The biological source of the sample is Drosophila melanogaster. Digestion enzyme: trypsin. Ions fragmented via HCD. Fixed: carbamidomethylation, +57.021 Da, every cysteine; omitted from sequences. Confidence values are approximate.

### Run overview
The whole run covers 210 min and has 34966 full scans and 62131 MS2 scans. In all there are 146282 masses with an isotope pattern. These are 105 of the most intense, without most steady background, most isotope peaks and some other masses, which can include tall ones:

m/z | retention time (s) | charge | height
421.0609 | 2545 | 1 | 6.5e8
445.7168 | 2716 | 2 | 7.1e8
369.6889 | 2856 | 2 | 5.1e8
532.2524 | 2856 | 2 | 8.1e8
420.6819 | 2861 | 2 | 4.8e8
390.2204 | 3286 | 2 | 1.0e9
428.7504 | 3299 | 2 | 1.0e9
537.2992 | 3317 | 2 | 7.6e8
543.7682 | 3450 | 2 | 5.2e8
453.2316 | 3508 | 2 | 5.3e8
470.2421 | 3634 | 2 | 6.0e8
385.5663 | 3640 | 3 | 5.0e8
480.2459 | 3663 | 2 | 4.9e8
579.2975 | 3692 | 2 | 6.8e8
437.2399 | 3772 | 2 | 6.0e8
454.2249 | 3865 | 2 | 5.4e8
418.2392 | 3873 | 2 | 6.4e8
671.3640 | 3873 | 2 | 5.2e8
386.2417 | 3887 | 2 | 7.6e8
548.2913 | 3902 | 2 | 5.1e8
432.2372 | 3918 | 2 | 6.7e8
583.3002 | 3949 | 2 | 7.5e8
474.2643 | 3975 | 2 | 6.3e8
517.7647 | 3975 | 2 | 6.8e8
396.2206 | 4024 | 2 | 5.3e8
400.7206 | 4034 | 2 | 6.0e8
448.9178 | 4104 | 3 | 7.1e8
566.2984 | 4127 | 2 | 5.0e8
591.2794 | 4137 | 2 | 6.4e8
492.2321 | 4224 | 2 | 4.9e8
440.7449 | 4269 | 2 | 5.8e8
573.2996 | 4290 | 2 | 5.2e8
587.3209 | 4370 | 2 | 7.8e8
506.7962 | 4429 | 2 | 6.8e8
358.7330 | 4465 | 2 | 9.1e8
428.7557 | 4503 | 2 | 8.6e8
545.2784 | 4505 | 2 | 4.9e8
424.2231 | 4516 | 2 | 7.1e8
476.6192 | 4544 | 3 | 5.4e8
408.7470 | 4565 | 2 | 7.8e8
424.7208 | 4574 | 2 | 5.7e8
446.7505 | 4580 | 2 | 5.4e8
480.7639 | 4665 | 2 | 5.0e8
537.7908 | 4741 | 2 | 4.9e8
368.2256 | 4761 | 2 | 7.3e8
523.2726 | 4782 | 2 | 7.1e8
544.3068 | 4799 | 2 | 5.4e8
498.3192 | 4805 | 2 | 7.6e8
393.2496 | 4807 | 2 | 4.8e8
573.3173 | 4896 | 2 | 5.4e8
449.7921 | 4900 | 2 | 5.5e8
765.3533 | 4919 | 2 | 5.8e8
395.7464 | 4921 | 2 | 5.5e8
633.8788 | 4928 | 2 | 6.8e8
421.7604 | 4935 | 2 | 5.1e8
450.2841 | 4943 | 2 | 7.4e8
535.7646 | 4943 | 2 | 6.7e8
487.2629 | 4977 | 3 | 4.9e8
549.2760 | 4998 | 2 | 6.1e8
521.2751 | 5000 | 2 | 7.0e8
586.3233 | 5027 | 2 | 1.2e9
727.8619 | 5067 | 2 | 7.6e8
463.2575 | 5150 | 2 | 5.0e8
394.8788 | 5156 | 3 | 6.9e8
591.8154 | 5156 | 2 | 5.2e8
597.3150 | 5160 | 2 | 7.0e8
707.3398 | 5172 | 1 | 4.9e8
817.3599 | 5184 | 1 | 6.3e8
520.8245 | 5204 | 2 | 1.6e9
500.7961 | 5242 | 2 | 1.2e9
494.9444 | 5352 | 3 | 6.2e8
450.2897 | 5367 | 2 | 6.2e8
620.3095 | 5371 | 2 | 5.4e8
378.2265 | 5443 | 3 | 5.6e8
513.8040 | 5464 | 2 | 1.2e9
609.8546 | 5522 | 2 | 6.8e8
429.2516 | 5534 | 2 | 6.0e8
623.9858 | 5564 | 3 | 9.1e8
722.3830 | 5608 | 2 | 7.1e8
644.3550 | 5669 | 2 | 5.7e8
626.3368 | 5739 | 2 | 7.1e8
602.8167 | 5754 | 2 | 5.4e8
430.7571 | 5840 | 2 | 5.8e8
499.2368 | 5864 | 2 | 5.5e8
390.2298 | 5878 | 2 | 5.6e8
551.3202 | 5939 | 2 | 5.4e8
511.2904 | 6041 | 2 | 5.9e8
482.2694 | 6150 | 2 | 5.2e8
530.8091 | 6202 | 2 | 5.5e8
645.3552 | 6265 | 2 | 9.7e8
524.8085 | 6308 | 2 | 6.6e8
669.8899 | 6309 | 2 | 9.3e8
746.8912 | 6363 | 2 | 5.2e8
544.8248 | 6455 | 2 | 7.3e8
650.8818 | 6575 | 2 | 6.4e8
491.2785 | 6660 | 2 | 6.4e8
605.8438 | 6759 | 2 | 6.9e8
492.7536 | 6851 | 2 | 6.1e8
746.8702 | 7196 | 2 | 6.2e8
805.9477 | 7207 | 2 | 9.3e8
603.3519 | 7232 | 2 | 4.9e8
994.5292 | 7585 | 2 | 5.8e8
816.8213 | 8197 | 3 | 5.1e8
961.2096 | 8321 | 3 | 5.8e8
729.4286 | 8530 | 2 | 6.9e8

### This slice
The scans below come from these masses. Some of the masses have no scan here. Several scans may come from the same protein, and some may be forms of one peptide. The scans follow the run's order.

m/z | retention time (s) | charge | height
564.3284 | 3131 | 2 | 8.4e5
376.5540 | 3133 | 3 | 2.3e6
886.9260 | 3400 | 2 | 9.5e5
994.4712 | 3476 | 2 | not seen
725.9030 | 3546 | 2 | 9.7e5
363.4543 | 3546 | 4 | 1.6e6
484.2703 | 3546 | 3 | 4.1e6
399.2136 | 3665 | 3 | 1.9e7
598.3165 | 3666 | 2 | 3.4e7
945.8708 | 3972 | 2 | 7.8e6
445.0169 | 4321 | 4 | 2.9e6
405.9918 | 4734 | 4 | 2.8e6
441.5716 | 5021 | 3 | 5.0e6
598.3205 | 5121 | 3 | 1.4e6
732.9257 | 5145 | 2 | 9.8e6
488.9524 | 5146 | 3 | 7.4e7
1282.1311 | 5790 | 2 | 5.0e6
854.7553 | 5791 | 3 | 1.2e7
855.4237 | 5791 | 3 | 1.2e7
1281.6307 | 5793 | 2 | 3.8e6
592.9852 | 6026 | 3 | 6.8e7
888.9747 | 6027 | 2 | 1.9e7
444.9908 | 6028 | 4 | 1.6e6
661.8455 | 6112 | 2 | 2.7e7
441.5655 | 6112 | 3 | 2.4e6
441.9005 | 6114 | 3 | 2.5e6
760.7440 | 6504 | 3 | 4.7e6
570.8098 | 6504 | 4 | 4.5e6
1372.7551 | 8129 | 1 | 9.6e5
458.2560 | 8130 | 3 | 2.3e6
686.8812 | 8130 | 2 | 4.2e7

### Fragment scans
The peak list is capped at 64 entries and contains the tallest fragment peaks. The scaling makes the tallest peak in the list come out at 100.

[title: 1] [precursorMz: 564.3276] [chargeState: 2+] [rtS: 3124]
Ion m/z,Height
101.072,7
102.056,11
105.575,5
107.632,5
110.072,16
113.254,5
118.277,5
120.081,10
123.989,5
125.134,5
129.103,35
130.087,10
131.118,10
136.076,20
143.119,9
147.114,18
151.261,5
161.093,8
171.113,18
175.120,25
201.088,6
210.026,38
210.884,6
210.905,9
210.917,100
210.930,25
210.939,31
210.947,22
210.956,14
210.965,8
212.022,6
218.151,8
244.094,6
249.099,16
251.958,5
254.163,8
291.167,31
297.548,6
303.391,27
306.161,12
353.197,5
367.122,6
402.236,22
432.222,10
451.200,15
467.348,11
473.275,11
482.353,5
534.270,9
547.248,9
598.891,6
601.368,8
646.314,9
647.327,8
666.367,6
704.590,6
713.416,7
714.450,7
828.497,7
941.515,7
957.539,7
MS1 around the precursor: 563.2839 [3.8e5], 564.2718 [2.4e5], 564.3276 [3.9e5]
Peptide: VAENLKAPGTK (highly likely, 90%)
From: Aminomethyltransferase (Gcst, Q5BII9)
Matched peaks: 147.114: y1 +K, 402.236: y4 +PGT, 473.275: y5 +A, 601.368: y6 +K, 714.450: y7 +L, 828.497: y8 +N, 957.539: y9 +E, 171.113: b2 +VA, 129.103: y1-H2O, 130.087: y1-NH3, 143.119: a2, 102.056: immonium E

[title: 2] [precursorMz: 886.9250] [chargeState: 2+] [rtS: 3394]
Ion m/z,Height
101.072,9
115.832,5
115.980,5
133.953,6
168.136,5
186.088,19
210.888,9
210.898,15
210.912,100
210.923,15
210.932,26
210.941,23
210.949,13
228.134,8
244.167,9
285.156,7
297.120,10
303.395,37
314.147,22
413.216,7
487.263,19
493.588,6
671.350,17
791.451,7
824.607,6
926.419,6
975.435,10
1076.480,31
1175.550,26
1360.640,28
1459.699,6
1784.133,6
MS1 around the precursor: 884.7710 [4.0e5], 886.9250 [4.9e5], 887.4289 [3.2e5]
Peptide: GQQVGQVTSGCPSPSAGR (highly likely, 90%)
From: Aminomethyltransferase (Gcst, Q5BII9)
Matched peaks: 487.263: y5, 671.350: y7 +PS, 975.435: y10 +SGC, 1076.480: y11 +T, 1175.550: y12 +V, 1360.640: y14 +GQ, 1459.699: y15 +V, 186.088: b2 +GQ, 314.147: b3 +Q, 413.216: b4 +V, 297.120: b3-NH3, 285.156: int(QVG), 101.072: immonium Q

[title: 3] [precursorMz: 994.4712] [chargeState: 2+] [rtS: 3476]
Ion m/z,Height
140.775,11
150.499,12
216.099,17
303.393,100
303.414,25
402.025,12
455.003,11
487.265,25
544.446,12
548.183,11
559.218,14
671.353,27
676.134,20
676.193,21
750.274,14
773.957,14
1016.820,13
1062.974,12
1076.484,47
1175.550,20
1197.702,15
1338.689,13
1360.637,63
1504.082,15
Compared with scan 2, the neutral mass is about 215.09 Da heavier. Shared peaks include scan 2's y5, y7, y11, y12 and y14.
Peptide: SQGQQVGQVTSGCPSPSAGR (highly likely, 90%)
From: Aminomethyltransferase (Gcst, Q5BII9)
Matched peaks: 487.265: y5, 671.353: y7 +PS, 1076.484: y11, 1175.550: y12 +V, 1360.637: y14 +GQ, 216.099: b2 +SQ

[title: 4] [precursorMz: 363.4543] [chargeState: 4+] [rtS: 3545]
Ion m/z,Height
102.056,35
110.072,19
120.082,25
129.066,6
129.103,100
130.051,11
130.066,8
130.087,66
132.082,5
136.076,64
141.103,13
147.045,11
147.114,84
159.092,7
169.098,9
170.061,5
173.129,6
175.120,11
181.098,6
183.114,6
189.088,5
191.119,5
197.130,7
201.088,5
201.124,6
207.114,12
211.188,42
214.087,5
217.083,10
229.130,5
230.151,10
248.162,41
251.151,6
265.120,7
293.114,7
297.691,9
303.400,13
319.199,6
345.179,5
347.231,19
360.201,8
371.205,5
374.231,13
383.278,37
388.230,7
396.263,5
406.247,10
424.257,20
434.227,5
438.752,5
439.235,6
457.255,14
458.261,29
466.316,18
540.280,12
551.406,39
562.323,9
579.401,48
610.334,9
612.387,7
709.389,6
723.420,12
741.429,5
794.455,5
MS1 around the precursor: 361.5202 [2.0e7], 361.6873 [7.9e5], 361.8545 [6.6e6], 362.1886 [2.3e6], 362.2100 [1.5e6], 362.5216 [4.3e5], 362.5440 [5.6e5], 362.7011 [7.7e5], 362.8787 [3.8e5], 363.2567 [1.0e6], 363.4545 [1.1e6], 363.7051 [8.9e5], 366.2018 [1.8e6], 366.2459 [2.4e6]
Peptide: VRDKLYEAEVTK (almost certain, 99%)
From: Aminomethyltransferase (Gcst, Q5BII9)
Matched peaks: 147.114: y1 +K, 248.162: y2 +T, 347.231: y3 +V, 371.205: b3 +VRD, 612.387: b5 +KL, 388.230: b6++ +Y, 129.103: y1-H2O, 130.087: y1-NH3, 230.151: y2-H2O, 458.261: y4-H2O, 120.082: b2-NH3++, 297.691: b5-H2O++, 102.056: immonium E, 136.076: immonium Y

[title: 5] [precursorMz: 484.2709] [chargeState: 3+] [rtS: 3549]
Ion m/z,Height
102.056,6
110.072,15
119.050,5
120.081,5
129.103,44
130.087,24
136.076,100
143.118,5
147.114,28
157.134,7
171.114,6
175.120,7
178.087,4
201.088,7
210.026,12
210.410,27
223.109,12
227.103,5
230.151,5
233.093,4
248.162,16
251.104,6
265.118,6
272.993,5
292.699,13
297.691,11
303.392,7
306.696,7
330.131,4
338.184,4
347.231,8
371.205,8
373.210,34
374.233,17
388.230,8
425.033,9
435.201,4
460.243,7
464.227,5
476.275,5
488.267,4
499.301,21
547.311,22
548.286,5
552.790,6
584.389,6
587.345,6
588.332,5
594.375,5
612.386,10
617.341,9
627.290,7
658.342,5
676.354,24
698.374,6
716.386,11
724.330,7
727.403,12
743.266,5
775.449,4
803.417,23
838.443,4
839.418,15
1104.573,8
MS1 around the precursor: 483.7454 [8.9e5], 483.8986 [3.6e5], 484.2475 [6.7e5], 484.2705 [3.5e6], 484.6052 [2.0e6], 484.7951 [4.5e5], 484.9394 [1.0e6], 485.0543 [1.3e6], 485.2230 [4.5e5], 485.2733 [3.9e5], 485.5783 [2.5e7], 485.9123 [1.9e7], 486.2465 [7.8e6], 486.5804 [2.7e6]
Same neutral mass as scan 4, in a different charge state and at about the same time. The peaks in common include that scan's b3, b5, b6++, y1, y2 and y3.
Peptide: VRDKLYEAEVTK (almost certain, 99%)
From: Aminomethyltransferase (Gcst, Q5BII9)
Matched peaks: 147.114: y1 +K, 248.162: y2 +T, 347.231: y3 +V, 476.275: y4 +E, 547.311: y5 +A, 676.354: y6 +E, 839.418: y7 +Y, 371.205: b3 +VRD, 499.301: b4 +K, 612.386: b5 +L, 306.696: b5++, 775.449: b6 +Y, 388.230: b6++, 488.267: b8++ +EA, 1104.573: b9 +E, 552.790: b9++, 129.103: y1-H2O, 130.087: y1-NH3, 230.151: y2-H2O, 658.342: y6-H2O, 594.375: b5-H2O, 297.691: b5-H2O++, 584.389: a5, 201.088: int(EA), 330.131: int(EAE), 102.056: immonium E, 136.076: immonium Y

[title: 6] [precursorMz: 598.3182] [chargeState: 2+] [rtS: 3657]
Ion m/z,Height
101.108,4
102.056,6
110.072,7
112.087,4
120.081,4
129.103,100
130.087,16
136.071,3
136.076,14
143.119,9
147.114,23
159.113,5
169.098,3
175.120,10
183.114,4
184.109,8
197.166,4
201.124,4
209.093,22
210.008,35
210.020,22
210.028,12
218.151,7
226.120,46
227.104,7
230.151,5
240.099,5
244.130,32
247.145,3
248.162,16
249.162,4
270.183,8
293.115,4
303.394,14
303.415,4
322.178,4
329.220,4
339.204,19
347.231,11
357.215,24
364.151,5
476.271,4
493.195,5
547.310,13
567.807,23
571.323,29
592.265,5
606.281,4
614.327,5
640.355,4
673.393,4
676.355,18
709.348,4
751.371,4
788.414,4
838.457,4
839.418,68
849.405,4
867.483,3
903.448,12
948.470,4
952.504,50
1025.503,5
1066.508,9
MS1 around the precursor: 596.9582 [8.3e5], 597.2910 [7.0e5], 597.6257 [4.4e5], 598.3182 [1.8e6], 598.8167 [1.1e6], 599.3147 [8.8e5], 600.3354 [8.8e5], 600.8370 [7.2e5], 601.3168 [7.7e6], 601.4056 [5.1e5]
Relative to scan 4, this peptide measures about 255.17 Da lighter. The peaks in common include scan 4's y1, y2 and y3. Shifted by that mass: that scan's b5 to 357.215 (b3 here).
Peptide: DKLYEAEVTK (almost certain, 99%)
From: Aminomethyltransferase (Gcst, Q5BII9)
Matched peaks: 147.114: y1 +K, 248.162: y2 +T, 347.231: y3 +V, 476.271: y4 +E, 547.310: y5 +A, 676.355: y6 +E, 839.418: y7 +Y, 952.504: y8 +L, 244.130: b2 +DK, 357.215: b3 +L, 849.405: b7, 948.470: b8 +V, 129.103: y1-H2O, 130.087: y1-NH3, 230.151: y2-H2O, 226.120: b2-H2O, 227.104: b2-NH3, 339.204: b3-H2O, 329.220: a3, 183.114: int(VT-H2O), 201.124: int(VT), 293.115: int(YE), 364.151: int(YEA), 493.195: int(YEAE), 101.108: immonium K, 102.056: immonium E, 136.076: immonium Y

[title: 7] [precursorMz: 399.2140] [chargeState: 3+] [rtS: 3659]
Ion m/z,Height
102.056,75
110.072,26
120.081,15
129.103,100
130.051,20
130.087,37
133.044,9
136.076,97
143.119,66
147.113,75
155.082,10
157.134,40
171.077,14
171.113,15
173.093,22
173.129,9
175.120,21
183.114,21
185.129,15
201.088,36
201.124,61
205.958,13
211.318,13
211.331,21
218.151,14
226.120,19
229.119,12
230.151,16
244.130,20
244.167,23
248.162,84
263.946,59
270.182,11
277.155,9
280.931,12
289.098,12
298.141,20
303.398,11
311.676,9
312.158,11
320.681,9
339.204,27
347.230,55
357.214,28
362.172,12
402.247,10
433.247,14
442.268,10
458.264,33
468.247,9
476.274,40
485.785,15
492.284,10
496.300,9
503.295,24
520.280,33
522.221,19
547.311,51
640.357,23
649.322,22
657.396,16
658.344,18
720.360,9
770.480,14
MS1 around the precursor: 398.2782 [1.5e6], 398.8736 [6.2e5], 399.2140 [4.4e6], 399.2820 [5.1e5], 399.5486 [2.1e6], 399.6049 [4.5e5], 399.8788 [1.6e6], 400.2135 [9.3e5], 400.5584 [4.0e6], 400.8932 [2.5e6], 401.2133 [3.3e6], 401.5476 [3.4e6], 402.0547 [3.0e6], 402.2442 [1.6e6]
The same neutral mass as scan 6, in a different charge state and at about the same time. The peaks in common include scan 6's b2, b3, y1, y2, y3, y4 and y5.
Peptide: DKLYEAEVTK (almost certain, 99%)
From: Aminomethyltransferase (Gcst, Q5BII9)
Matched peaks: 147.113: y1 +K, 248.162: y2 +T, 347.230: y3 +V, 476.274: y4 +E, 547.311: y5 +A, 244.130: b2 +DK, 357.214: b3 +L, 520.280: b4 +Y, 649.322: b5 +E, 720.360: b6 +A, 129.103: y1-H2O, 130.087: y1-NH3, 230.151: y2-H2O, 458.264: y4-H2O, 658.344: y6-H2O, 226.120: b2-H2O, 339.204: b3-H2O, 492.284: a4, 173.093: int(EA-CO), 173.129: int(VT-CO), 183.114: int(VT-H2O), 201.088: int(EA), 201.124: int(VT), 229.119: int(EV), 277.155: int(LY), 102.056: immonium E, 136.076: immonium Y

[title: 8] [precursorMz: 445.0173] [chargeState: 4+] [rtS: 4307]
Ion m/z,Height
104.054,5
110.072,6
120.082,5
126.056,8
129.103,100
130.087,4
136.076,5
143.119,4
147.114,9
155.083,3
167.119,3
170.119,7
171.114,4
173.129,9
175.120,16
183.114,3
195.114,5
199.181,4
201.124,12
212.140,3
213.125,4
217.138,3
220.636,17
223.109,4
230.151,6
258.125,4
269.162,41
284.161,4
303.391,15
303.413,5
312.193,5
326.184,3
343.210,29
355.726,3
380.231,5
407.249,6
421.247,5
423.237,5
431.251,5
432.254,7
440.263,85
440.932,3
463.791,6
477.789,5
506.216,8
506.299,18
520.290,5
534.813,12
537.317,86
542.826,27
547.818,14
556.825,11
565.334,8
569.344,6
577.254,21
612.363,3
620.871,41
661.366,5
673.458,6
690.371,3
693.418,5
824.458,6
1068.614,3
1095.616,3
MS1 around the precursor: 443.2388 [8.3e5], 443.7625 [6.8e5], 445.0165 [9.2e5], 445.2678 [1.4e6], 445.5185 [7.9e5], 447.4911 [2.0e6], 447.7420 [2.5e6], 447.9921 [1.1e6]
Peptide: RRVGLQMLGTKPPPAR (almost certain, 99%)
From: Aminomethyltransferase (Gcst, Q5BII9)
Matched peaks: 175.120: y1 +R, 343.210: y3 +PA, 440.263: y4 +P, 220.636: y4++, 537.317: y5 +P, 269.162: y5++, 355.726: b6++, 421.247: b7++ +M, 477.789: b8++ +L, 506.299: b9++ +G, 556.825: b10++ +T, 620.871: b11++ +K, 326.184: y3-NH3, 423.237: y4-NH3, 520.290: y5-NH3, 693.418: b6-NH3, 824.458: b7-NH3, 1095.616: b10-NH3, 547.818: b10-H2O++, 612.363: b11-NH3++, 143.119: int(GL-CO), 167.119: int(PP-CO), 171.114: int(GL), 195.114: int(PP), 212.140: int(TK-H2O), 230.151: int(TK), 104.054: immonium M

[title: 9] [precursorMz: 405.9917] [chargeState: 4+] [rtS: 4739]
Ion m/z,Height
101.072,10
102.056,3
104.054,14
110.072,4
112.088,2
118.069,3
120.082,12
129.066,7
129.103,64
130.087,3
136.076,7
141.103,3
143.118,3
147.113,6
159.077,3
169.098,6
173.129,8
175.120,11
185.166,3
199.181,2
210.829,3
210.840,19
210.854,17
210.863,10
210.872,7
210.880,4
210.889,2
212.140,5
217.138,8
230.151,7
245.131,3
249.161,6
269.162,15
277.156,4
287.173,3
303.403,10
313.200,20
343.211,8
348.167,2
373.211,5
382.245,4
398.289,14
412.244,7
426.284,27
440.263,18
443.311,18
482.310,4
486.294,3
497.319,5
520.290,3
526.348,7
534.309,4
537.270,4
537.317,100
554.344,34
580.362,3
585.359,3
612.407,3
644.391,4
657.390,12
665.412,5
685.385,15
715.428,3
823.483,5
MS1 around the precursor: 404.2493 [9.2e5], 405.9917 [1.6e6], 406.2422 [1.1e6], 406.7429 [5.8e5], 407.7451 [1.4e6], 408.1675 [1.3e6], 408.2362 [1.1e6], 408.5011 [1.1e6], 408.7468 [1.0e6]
Relative to scan 8, this peptide measures about 156.10 Da lighter. The peaks in common include scan 8's y1, y3, y4, y5 and y5++.
Peptide: RVGLQMLGTKPPPAR (almost certain, 99%)
From: Aminomethyltransferase (Gcst, Q5BII9)
Matched peaks: 175.120: y1 +R, 343.211: y3 +PA, 440.263: y4 +P, 537.317: y5 +P, 269.162: y5++, 665.412: y6 +K, 823.483: y8 +GT, 412.244: y8++, 534.309: y10++ +ML, 313.200: b3 +RVG, 426.284: b4 +L, 554.344: b5 +Q, 685.385: b6 +M, 520.290: y5-NH3, 398.289: a4, 526.348: a5, 657.390: a6, 141.103: int(PA-CO), 159.077: int(GT), 169.098: int(PA), 212.140: int(TK-H2O), 217.138: int(ML-CO), 230.151: int(TK), 245.131: int(ML), 287.173: int(GTK), 101.072: immonium Q, 104.054: immonium M, 112.088: immonium R-NH3

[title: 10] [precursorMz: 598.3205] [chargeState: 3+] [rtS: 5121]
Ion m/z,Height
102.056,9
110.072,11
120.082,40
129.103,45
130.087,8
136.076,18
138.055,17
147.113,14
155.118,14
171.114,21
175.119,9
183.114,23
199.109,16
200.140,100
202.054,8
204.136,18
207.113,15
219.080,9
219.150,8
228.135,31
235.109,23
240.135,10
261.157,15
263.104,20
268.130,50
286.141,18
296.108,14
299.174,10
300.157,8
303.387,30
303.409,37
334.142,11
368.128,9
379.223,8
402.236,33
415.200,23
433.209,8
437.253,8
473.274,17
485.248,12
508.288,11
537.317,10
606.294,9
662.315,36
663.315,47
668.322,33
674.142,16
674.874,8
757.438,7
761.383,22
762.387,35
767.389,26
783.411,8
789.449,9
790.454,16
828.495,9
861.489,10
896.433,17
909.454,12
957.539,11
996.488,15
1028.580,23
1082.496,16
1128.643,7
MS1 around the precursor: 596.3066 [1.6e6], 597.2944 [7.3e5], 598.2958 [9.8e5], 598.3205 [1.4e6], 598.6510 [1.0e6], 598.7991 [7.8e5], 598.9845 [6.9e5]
Against scan 1, the neutral mass is about 665.30 Da heavier. Shared peaks include scan 1's y1, y4, y5, y8 and y9.
Peptide: NIAM[Oxidation]GYVAENLKAPGTK (highly likely, 90%)
From: Aminomethyltransferase (Gcst, Q5BII9)
Matched peaks: 147.113: y1 +K, 402.236: y4 +PGT, 473.274: y5 +A, 828.495: y8 +NLK, 957.539: y9 +E, 1028.580: y10 +A, 783.411: y15++, 228.135: b2 +NI, 299.174: b3 +A, 129.103: y1-H2O, 130.087: y1-NH3, 200.140: a2, 368.128: int(M[Oxidation]GY), 102.056: immonium E, 136.076: immonium Y
Further peaks fit a co-eluting peptide: LGEEVCAYVR/2 at m/z 598.30, with 171.114: b2, 175.119: y1, 300.157: b3, 437.253: y3, 508.288: y4, 668.322: y5, 767.389: y6, 896.433: y7, 1082.496: y9

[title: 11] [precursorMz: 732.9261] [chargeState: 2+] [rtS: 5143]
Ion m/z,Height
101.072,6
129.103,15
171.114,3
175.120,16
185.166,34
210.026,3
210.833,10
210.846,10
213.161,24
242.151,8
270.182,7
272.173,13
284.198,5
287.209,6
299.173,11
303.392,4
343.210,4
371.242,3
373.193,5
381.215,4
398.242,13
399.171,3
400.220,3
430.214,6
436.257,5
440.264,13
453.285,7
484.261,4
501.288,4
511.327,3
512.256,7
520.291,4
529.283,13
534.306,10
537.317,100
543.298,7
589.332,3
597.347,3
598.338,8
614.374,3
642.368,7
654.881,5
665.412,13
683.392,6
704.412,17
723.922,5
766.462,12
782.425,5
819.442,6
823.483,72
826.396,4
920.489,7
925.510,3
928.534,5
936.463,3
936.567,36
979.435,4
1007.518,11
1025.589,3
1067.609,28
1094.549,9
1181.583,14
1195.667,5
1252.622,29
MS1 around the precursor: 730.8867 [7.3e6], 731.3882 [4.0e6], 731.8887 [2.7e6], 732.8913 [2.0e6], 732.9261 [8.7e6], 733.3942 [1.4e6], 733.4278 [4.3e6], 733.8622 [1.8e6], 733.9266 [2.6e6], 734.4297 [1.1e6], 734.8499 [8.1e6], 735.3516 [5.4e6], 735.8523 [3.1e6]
Against scan 9, the neutral mass is about 156.10 Da lighter. The peaks in common include that scan's y1, y3, y4, y5, y6, y8 and y10++. Moved by the same mass: that scan's b4 to 270.182 (b3 here), b5 to 398.242 (b4 here), b6 to 529.283 (b5 here).
Peptide: VGLQMLGTKPPPAR (almost certain, 99%)
From: Aminomethyltransferase (Gcst, Q5BII9)
Matched peaks: 175.120: y1 +R, 343.210: y3 +PA, 440.264: y4 +P, 537.317: y5 +P, 665.412: y6 +K, 766.462: y7 +T, 823.483: y8 +G, 936.567: y9 +L, 1067.609: y10 +M, 534.306: y10++, 1195.667: y11 +Q, 598.338: y11++, 654.881: y12++ +L, 683.392: y13++ +G, 270.182: b3 +VGL, 398.242: b4 +Q, 529.283: b5 +M, 642.368: b6 +L, 928.534: b9 +GTK, 1025.589: b10 +P, 520.291: y5-NH3, 589.332: y11-H2O++, 381.215: b4-NH3, 512.256: b5-NH3, 782.425: b8-H2O, 129.103: a2, 501.288: a5, 614.374: a6, 723.922: parent-H2O++, 171.114: int(GL), 242.151: int(LQ), 299.173: int(GLQ), 373.193: int(LQM), 430.214: int(GLQM), 101.072: immonium Q

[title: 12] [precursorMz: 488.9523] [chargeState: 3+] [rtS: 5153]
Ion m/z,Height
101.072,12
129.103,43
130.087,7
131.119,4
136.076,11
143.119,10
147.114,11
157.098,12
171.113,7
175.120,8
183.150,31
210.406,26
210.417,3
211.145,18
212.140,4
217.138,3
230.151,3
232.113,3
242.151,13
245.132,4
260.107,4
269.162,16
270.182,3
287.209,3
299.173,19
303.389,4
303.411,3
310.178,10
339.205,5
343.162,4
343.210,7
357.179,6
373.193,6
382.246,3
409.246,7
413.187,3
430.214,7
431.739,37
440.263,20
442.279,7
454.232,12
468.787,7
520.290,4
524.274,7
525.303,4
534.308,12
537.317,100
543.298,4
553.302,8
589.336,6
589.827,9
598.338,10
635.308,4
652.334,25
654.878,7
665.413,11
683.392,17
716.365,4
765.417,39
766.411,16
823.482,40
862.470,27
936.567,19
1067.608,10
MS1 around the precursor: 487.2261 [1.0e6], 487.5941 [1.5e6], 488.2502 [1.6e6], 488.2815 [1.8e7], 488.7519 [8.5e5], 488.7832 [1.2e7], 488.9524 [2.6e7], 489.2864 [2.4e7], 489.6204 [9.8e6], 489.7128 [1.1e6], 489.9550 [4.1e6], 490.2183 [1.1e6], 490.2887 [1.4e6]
The same neutral mass as scan 11, at another charge and at about the same time. Recurring here: scan 11's y6, y8, y9, y10, y10++, y11++, y12++ and y13++.
Peptide: VGLQMLGTKPPPAR (almost certain, 99%)
From: Aminomethyltransferase (Gcst, Q5BII9)
Matched peaks: 175.120: y1 +R, 343.210: y3 +PA, 440.263: y4 +P, 537.317: y5 +P, 269.162: y5++, 665.413: y6 +K, 823.482: y8 +GT, 936.567: y9 +L, 468.787: y9++, 1067.608: y10 +M, 534.308: y10++, 598.338: y11++ +Q, 654.878: y12++ +L, 683.392: y13++ +G, 157.098: b2 +VG, 270.182: b3 +L, 520.290: y5-NH3, 525.303: y10-H2O++, 589.336: y11-H2O++, 589.827: y11-NH3++, 129.103: a2, 143.119: int(GL-CO), 171.113: int(GL), 212.140: int(TK-H2O), 217.138: int(ML-CO), 230.151: int(TK), 232.113: int(QM-CO), 242.151: int(LQ), 245.132: int(ML), 260.107: int(QM), 299.173: int(GLQ), 373.193: int(LQM), 430.214: int(GLQM), 101.072: immonium Q

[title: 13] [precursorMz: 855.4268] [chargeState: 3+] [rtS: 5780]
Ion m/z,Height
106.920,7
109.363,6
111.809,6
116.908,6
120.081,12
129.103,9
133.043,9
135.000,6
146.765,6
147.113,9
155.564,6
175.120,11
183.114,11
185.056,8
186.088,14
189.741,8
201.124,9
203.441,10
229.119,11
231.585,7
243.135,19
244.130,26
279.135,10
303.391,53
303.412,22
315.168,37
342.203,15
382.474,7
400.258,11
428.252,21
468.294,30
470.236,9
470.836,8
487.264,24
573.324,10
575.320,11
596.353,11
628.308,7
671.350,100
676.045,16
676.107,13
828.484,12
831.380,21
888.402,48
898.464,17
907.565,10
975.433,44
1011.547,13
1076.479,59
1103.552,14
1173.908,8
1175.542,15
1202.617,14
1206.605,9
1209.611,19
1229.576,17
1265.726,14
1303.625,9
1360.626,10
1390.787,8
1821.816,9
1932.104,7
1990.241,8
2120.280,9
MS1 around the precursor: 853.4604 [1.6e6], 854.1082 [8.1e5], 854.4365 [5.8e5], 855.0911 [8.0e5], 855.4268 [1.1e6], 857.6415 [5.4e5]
Peptide: SGVAIFSQGQQVGQVTSGCPSPSAGR picked at isotope +2 (almost certain, 99%)
From: Aminomethyltransferase (Gcst, Q5BII9)
Matched peaks: 175.120: y1 +R, 487.264: y5, 671.350: y7 +PS, 831.380: y8 +C, 888.402: y9 +G, 975.433: y10 +S, 1076.479: y11 +T, 1175.542: y12 +V, 1360.626: y14 +GQ, 244.130: b3 +SGV, 315.168: b4 +A, 428.252: b5 +I, 575.320: b6 +F, 1103.552: b11, 1202.617: b12 +V, 470.236: y5-NH3, 279.135: y6-NH3++, 400.258: a5, 183.114: int(VT-H2O), 186.088: int(QG), 201.124: int(VT), 120.081: immonium F, 133.043: immonium C(cam)

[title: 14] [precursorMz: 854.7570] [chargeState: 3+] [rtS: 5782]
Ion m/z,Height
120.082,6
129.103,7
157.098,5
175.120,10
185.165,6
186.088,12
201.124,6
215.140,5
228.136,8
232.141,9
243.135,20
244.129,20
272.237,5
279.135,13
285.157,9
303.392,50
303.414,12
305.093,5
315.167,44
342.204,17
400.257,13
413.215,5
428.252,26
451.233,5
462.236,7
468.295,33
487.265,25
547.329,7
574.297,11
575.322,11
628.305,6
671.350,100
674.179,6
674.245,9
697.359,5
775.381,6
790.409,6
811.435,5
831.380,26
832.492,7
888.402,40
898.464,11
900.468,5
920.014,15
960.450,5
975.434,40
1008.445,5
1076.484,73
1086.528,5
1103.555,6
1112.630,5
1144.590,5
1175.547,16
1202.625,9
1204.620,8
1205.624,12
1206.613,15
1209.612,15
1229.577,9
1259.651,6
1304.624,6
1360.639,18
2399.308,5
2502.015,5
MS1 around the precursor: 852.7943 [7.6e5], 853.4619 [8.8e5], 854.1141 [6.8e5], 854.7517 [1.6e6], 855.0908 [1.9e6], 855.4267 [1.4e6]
Against scan 3, the neutral mass is about 574.32 Da heavier. Shared peaks include that scan's y5, y7, y11, y12 and y14. Moved by the same mass: scan 3's b2 to 790.409 (b8 here).
Peptide: SGVAIFSQGQQVGQVTSGCPSPSAGR (almost certain, 99%)
From: Aminomethyltransferase (Gcst, Q5BII9)
Matched peaks: 175.120: y1 +R, 232.141: y2 +G, 487.265: y5 +PSA, 574.297: y6 +S, 671.350: y7 +P, 831.380: y8 +C, 888.402: y9 +G, 975.434: y10 +S, 1076.484: y11 +T, 1175.547: y12 +V, 1360.639: y14 +GQ, 1209.612: y24++, 244.129: b3 +SGV, 315.167: b4 +A, 428.252: b5 +I, 575.322: b6 +F, 790.409: b8 +SQ, 1103.555: b11 +GQQ, 1202.625: b12 +V, 1259.651: b13 +G, 279.135: y6-NH3++, 1086.528: b11-NH3, 400.257: a5, 547.329: a6, 129.103: int(GV-CO), 157.098: int(GV), 186.088: int(QG), 201.124: int(VT), 228.136: int(QV), 285.157: int(QVG), 305.093: int(SGC), 413.215: int(GQQV), 120.082: immonium F

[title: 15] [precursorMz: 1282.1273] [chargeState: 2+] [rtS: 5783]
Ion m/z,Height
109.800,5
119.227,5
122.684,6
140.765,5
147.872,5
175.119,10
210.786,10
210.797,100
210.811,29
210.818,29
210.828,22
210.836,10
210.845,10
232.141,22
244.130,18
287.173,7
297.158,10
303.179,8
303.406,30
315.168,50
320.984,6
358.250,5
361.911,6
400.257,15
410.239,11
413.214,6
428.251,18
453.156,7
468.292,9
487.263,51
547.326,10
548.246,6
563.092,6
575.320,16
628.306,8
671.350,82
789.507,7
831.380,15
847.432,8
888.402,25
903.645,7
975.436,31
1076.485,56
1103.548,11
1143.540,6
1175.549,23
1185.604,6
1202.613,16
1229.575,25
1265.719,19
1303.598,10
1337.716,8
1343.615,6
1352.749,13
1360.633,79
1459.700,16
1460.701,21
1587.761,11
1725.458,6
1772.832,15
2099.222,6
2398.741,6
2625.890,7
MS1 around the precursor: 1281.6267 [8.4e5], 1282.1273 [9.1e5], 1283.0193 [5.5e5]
Peptide: SGVAIFSQGQQVGQVTSGCPSPSAGR picked at isotope +1 (almost certain, 99%)
From: Aminomethyltransferase (Gcst, Q5BII9)
Matched peaks: 175.119: y1 +R, 232.141: y2 +G, 303.179: y3 +A, 487.263: y5 +PS, 671.350: y7 +PS, 831.380: y8 +C, 888.402: y9 +G, 975.436: y10 +S, 1076.485: y11 +T, 1175.549: y12 +V, 1303.598: y13 +Q, 1360.633: y14 +G, 1459.700: y15 +V, 1587.761: y16 +Q, 1772.832: y18 +GQ, 244.130: b3 +SGV, 315.168: b4 +A, 428.251: b5 +I, 575.320: b6 +F, 847.432: b9 +SQG, 1103.548: b11 +QQ, 1202.613: b12 +V, 1343.615: y14-NH3, 297.158: b4-H2O, 410.239: b5-H2O, 287.173: a4, 400.257: a5, 547.326: a6, 413.214: int(GQQV), 1460.701: y15 iso1

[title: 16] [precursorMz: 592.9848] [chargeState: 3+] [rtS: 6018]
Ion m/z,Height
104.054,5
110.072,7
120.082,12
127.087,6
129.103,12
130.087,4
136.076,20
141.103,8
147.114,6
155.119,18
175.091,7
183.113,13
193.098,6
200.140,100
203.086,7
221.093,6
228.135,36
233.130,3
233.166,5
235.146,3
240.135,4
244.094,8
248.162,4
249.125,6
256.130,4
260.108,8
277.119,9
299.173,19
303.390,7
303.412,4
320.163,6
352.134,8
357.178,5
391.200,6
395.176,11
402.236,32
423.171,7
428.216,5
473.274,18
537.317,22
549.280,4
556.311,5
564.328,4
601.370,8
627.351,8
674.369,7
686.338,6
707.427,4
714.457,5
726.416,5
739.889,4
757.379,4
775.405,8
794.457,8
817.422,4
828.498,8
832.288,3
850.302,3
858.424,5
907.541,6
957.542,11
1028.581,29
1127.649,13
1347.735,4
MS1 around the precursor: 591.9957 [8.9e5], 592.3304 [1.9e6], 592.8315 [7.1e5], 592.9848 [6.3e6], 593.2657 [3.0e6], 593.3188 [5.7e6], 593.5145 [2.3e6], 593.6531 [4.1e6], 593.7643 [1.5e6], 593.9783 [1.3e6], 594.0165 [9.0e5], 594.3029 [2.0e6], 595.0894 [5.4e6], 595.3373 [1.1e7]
Against scan 10, the neutral mass is about 16.01 Da lighter. Recurring here: that scan's b2, b3, y1, y4, y5, y8, y9 and y10. Moved by the same mass, divided by the ion's charge: that scan's y15++ to 775.405.
Peptide: NIAMGYVAENLKAPGTK (almost certain, 99%)
From: Aminomethyltransferase (Gcst, Q5BII9)
Matched peaks: 147.114: y1 +K, 248.162: y2 +T, 402.236: y4 +PG, 473.274: y5 +A, 601.370: y6 +K, 714.457: y7 +L, 828.498: y8 +N, 957.542: y9 +E, 1028.581: y10 +A, 1127.649: y11 +V, 564.328: y11++, 1347.735: y13 +GY, 674.369: y13++, 739.889: y14++ +M, 775.405: y15++ +A, 228.135: b2 +NI, 299.173: b3 +A, 129.103: y1-H2O, 130.087: y1-NH3, 200.140: a2, 175.091: int(AM-CO), 193.098: int(GY-CO), 203.086: int(AM), 221.093: int(GY), 244.094: int(EN), 256.130: int(PGT), 260.108: int(AMG), 320.163: int(GYV), 352.134: int(MGY), 357.178: int(ENL), 391.200: int(GYVA), 423.171: int(AMGY), 428.216: int(AENL), 104.054: immonium M, 136.076: immonium Y

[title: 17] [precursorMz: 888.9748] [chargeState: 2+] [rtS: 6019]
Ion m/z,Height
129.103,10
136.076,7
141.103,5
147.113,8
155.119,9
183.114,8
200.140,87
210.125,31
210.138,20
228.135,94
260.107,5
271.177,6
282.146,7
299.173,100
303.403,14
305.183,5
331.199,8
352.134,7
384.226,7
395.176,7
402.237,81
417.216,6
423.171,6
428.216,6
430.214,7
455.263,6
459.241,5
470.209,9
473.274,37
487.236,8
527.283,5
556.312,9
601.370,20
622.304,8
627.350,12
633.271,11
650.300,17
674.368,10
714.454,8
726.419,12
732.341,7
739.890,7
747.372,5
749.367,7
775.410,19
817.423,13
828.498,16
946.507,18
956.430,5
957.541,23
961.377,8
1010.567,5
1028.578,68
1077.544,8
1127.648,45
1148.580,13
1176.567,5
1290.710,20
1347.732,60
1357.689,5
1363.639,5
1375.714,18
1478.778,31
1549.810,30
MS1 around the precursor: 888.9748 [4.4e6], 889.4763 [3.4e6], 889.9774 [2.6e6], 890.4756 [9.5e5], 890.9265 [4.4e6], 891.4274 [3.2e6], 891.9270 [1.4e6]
The same neutral mass as scan 16, in a different charge state and at about the same time. The peaks in common include that scan's y8, y9, y10, y11, y13, y13++, y14++ and y15++.
Peptide: NIAMGYVAENLKAPGTK (almost certain, 99%)
From: Aminomethyltransferase (Gcst, Q5BII9)
Matched peaks: 147.113: y1 +K, 305.183: y3 +GT, 402.237: y4 +P, 473.274: y5 +A, 601.370: y6 +K, 714.454: y7 +L, 828.498: y8 +N, 957.541: y9 +E, 1028.578: y10 +A, 1127.648: y11 +V, 1290.710: y12 +Y, 1347.732: y13 +G, 674.368: y13++, 1478.778: y14 +M, 739.890: y14++, 1549.810: y15 +A, 775.410: y15++, 228.135: b2 +NI, 299.173: b3 +A, 430.214: b4 +M, 487.236: b5 +G, 650.300: b6 +Y, 749.367: b7 +V, 1176.567: b11, 1375.714: b13 +KA, 129.103: y1-H2O, 384.226: y4-H2O, 455.263: y5-H2O, 1010.567: y10-H2O, 210.125: b2-H2O, 282.146: b3-NH3, 470.209: b5-NH3, 633.271: b6-NH3, 732.341: b7-NH3, 1357.689: b13-H2O, 200.140: a2, 271.177: a3, 459.241: a5, 622.304: a6, 1148.580: a11, 260.107: int(AMG), 352.134: int(MGY), 423.171: int(AMGY), 428.216: int(AENL), 136.076: immonium Y

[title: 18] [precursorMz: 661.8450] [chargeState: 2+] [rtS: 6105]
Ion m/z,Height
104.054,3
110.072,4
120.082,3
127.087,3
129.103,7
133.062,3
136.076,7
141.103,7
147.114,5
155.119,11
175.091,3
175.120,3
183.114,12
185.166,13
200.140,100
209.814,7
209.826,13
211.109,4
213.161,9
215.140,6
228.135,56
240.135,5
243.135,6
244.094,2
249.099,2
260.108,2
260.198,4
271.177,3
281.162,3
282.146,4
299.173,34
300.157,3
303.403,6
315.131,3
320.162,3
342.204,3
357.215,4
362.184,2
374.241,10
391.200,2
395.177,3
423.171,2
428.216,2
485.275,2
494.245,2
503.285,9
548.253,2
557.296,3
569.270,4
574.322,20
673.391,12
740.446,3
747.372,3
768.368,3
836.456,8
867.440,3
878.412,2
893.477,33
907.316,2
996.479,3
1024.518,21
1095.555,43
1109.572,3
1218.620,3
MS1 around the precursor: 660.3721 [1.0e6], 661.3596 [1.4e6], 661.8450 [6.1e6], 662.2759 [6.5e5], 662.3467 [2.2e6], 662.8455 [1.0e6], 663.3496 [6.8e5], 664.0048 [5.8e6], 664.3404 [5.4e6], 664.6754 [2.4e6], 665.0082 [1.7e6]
Against scan 16, this peptide measures about 454.26 Da lighter. The peaks in common include scan 16's b2, b3 and y1. Shifted by that mass: scan 16's y7 to 260.198 (y2 here), y8 to 374.241 (y3 here), y9 to 503.285 (y4 here), y10 to 574.322 (y5 here), y11 to 673.391 (y6 here).
Peptide: NIAMGYVAENLK (almost certain, 99%)
From: Aminomethyltransferase (Gcst, Q5BII9)
Matched peaks: 147.114: y1 +K, 260.198: y2 +L, 374.241: y3 +N, 503.285: y4 +E, 574.322: y5 +A, 673.391: y6 +V, 836.456: y7 +Y, 893.477: y8 +G, 1024.518: y9 +M, 1095.555: y10 +A, 228.135: b2 +NI, 299.173: b3 +A, 129.103: y1-H2O, 357.215: y3-NH3, 485.275: y4-H2O, 557.296: y5-NH3, 211.109: b2-NH3, 281.162: b3-H2O, 282.146: b3-NH3, 200.140: a2, 271.177: a3, 244.094: int(EN), 260.108: int(AMG), 300.157: int(VAE), 315.131: int(AEN), 320.162: int(GYV), 391.200: int(GYVA), 423.171: int(AMGY), 428.216: int(AENL), 104.054: immonium M, 136.076: immonium Y

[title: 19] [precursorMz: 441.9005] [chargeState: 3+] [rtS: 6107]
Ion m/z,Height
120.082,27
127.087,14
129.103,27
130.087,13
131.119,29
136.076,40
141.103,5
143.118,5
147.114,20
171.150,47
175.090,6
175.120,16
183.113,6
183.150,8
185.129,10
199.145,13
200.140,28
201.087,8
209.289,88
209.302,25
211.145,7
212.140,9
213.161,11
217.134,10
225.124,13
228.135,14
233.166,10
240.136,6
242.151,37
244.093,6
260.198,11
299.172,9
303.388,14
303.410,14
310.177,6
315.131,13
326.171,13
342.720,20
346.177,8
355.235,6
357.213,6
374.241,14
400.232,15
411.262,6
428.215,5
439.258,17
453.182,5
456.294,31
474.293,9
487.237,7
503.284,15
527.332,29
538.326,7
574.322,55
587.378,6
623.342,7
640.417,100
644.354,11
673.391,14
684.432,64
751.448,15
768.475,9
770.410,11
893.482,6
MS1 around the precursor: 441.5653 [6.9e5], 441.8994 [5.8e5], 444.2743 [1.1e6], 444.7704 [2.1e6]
Peptide: NIAMGYVAENLK picked at isotope +1 (almost certain, 99%)
From: Aminomethyltransferase (Gcst, Q5BII9)
Matched peaks: 147.114: y1 +K, 260.198: y2 +L, 374.241: y3 +N, 503.284: y4 +E, 574.322: y5 +A, 673.391: y6 +V, 893.482: y8 +GY, 228.135: b2 +NI, 299.172: b3 +A, 487.237: b5 +MG, 129.103: y1-H2O, 130.087: y1-NH3, 357.213: y3-NH3, 200.140: a2, 315.131: int(AEN), 428.215: int(AENL), 136.076: immonium Y

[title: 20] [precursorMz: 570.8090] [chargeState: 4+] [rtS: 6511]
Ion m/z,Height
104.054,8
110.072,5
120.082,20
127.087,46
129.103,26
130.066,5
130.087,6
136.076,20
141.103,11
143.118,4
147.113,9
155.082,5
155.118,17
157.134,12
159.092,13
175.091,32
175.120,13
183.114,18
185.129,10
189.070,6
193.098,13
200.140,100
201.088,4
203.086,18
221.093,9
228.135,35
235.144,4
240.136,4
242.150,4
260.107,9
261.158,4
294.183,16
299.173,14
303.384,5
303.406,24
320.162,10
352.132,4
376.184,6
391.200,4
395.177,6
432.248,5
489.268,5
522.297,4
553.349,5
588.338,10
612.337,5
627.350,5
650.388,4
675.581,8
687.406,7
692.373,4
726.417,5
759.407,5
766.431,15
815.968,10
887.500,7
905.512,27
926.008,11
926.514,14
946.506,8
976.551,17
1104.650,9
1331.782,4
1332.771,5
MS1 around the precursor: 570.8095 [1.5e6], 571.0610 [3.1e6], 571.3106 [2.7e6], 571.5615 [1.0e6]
Against scan 17, the neutral mass is about 503.27 Da heavier. Recurring here: that scan's b2, b3 and y1. Moved by the same mass, divided by the ion's charge: scan 17's y4 to 905.512 (y8 here), y5 to 976.551 (y9 here), y6 to 1104.650 (y10 here), y8 to 1331.782 (y12 here), y13++ to 926.008 (y17++ here).
Peptide: NIAMGYVAENLKAPGTKVEFK (almost certain, 99%)
From: Aminomethyltransferase (Gcst, Q5BII9)
Matched peaks: 147.113: y1 +K, 294.183: y2 +F, 522.297: y4 +VE, 650.388: y5 +K, 905.512: y8 +PGT, 976.551: y9 +A, 1104.650: y10 +K, 1331.782: y12 +NL, 766.431: y14++ +AE, 815.968: y15++ +V, 926.008: y17++ +GY, 228.135: b2 +NI, 299.173: b3 +A, 129.103: y1-H2O, 130.087: y1-NH3, 887.500: y8-H2O, 200.140: a2, 127.087: int(PG-CO), 155.082: int(PG), 157.134: int(IA-CO), 175.091: int(AM-CO), 185.129: int(IA), 189.070: int(MG), 193.098: int(GY-CO), 201.088: int(AE), 203.086: int(AM), 221.093: int(GY), 260.107: int(AMG), 320.162: int(GYV), 352.132: int(MGY), 391.200: int(GYVA), 612.337: int(PGTKVE), 104.054: immonium M, 120.082: immonium F, 136.076: immonium Y, 926.514: y17++ iso1

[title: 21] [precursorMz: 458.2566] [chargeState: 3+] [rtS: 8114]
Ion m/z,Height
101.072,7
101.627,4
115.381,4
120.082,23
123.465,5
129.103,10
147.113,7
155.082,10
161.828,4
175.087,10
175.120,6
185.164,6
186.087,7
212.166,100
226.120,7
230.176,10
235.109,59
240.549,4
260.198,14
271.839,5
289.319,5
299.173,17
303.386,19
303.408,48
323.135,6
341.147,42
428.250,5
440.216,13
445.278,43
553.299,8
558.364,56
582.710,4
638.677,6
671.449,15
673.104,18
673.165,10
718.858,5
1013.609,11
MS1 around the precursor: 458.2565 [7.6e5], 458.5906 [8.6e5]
Peptide: DFPGADVILGQLK (almost certain, 99%)
From: Aminomethyltransferase (Gcst, Q5BII9)
Matched peaks: 147.113: y1 +K, 260.198: y2 +L, 445.278: y4 +GQ, 558.364: y5 +L, 671.449: y6 +I, 1013.609: y10, 129.103: y1-H2O, 428.250: y4-NH3, 235.109: a2, 226.120: int(PGA), 299.173: int(LGQ), 341.147: int(PGAD), 440.216: int(PGADV), 553.299: int(PGADVI), 101.072: immonium Q, 120.082: immonium F

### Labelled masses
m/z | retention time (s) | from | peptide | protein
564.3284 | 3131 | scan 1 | VAENLKAPGTK | Gcst
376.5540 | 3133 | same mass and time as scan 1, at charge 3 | VAENLKAPGTK | Gcst
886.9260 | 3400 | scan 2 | GQQVGQVTSGCPSPSAGR | Gcst
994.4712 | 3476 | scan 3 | SQGQQVGQVTSGCPSPSAGR | Gcst
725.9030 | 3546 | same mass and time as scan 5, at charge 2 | VRDKLYEAEVTK | Gcst
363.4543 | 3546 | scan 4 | VRDKLYEAEVTK | Gcst
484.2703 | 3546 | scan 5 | VRDKLYEAEVTK | Gcst
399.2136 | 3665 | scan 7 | DKLYEAEVTK | Gcst
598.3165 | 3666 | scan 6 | DKLYEAEVTK | Gcst
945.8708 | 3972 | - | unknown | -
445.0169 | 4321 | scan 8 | RRVGLQMLGTKPPPAR | Gcst
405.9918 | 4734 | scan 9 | RVGLQMLGTKPPPAR | Gcst
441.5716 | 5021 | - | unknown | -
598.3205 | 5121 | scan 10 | NIAM[Oxidation]GYVAENLKAPGTK | Gcst
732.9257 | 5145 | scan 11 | VGLQMLGTKPPPAR | Gcst
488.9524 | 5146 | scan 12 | VGLQMLGTKPPPAR | Gcst
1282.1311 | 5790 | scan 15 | SGVAIFSQGQQVGQVTSGCPSPSAGR picked at isotope +1 | Gcst
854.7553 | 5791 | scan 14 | SGVAIFSQGQQVGQVTSGCPSPSAGR | Gcst
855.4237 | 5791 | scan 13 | SGVAIFSQGQQVGQVTSGCPSPSAGR picked at isotope +2 | Gcst
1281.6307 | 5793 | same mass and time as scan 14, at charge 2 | SGVAIFSQGQQVGQVTSGCPSPSAGR | Gcst
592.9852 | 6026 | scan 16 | NIAMGYVAENLKAPGTK | Gcst
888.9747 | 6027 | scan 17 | NIAMGYVAENLKAPGTK | Gcst
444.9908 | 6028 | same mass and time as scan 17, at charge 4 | NIAMGYVAENLKAPGTK | Gcst
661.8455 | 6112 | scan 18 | NIAMGYVAENLK | Gcst
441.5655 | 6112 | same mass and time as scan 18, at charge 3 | NIAMGYVAENLK | Gcst
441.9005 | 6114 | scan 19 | NIAMGYVAENLK picked at isotope +1 | Gcst
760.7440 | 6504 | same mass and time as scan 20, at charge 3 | NIAMGYVAENLKAPGTKVEFK | Gcst
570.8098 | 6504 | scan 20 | NIAMGYVAENLKAPGTKVEFK | Gcst
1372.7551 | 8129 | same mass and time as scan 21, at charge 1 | DFPGADVILGQLK | Gcst
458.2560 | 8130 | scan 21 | DFPGADVILGQLK | Gcst
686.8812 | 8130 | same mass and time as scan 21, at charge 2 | DFPGADVILGQLK | Gcst

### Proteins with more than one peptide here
- Scans 1, 2, 3, 4, 5, 6, 7, 8, 9, 10, 11, 12, 13, 14, 15, 16, 17, 18, 19, 20 and 21: 13 peptides of Aminomethyltransferase (Gcst, Q5BII9). These scans cover residues 303-315 and 321-395 of its 409 residues.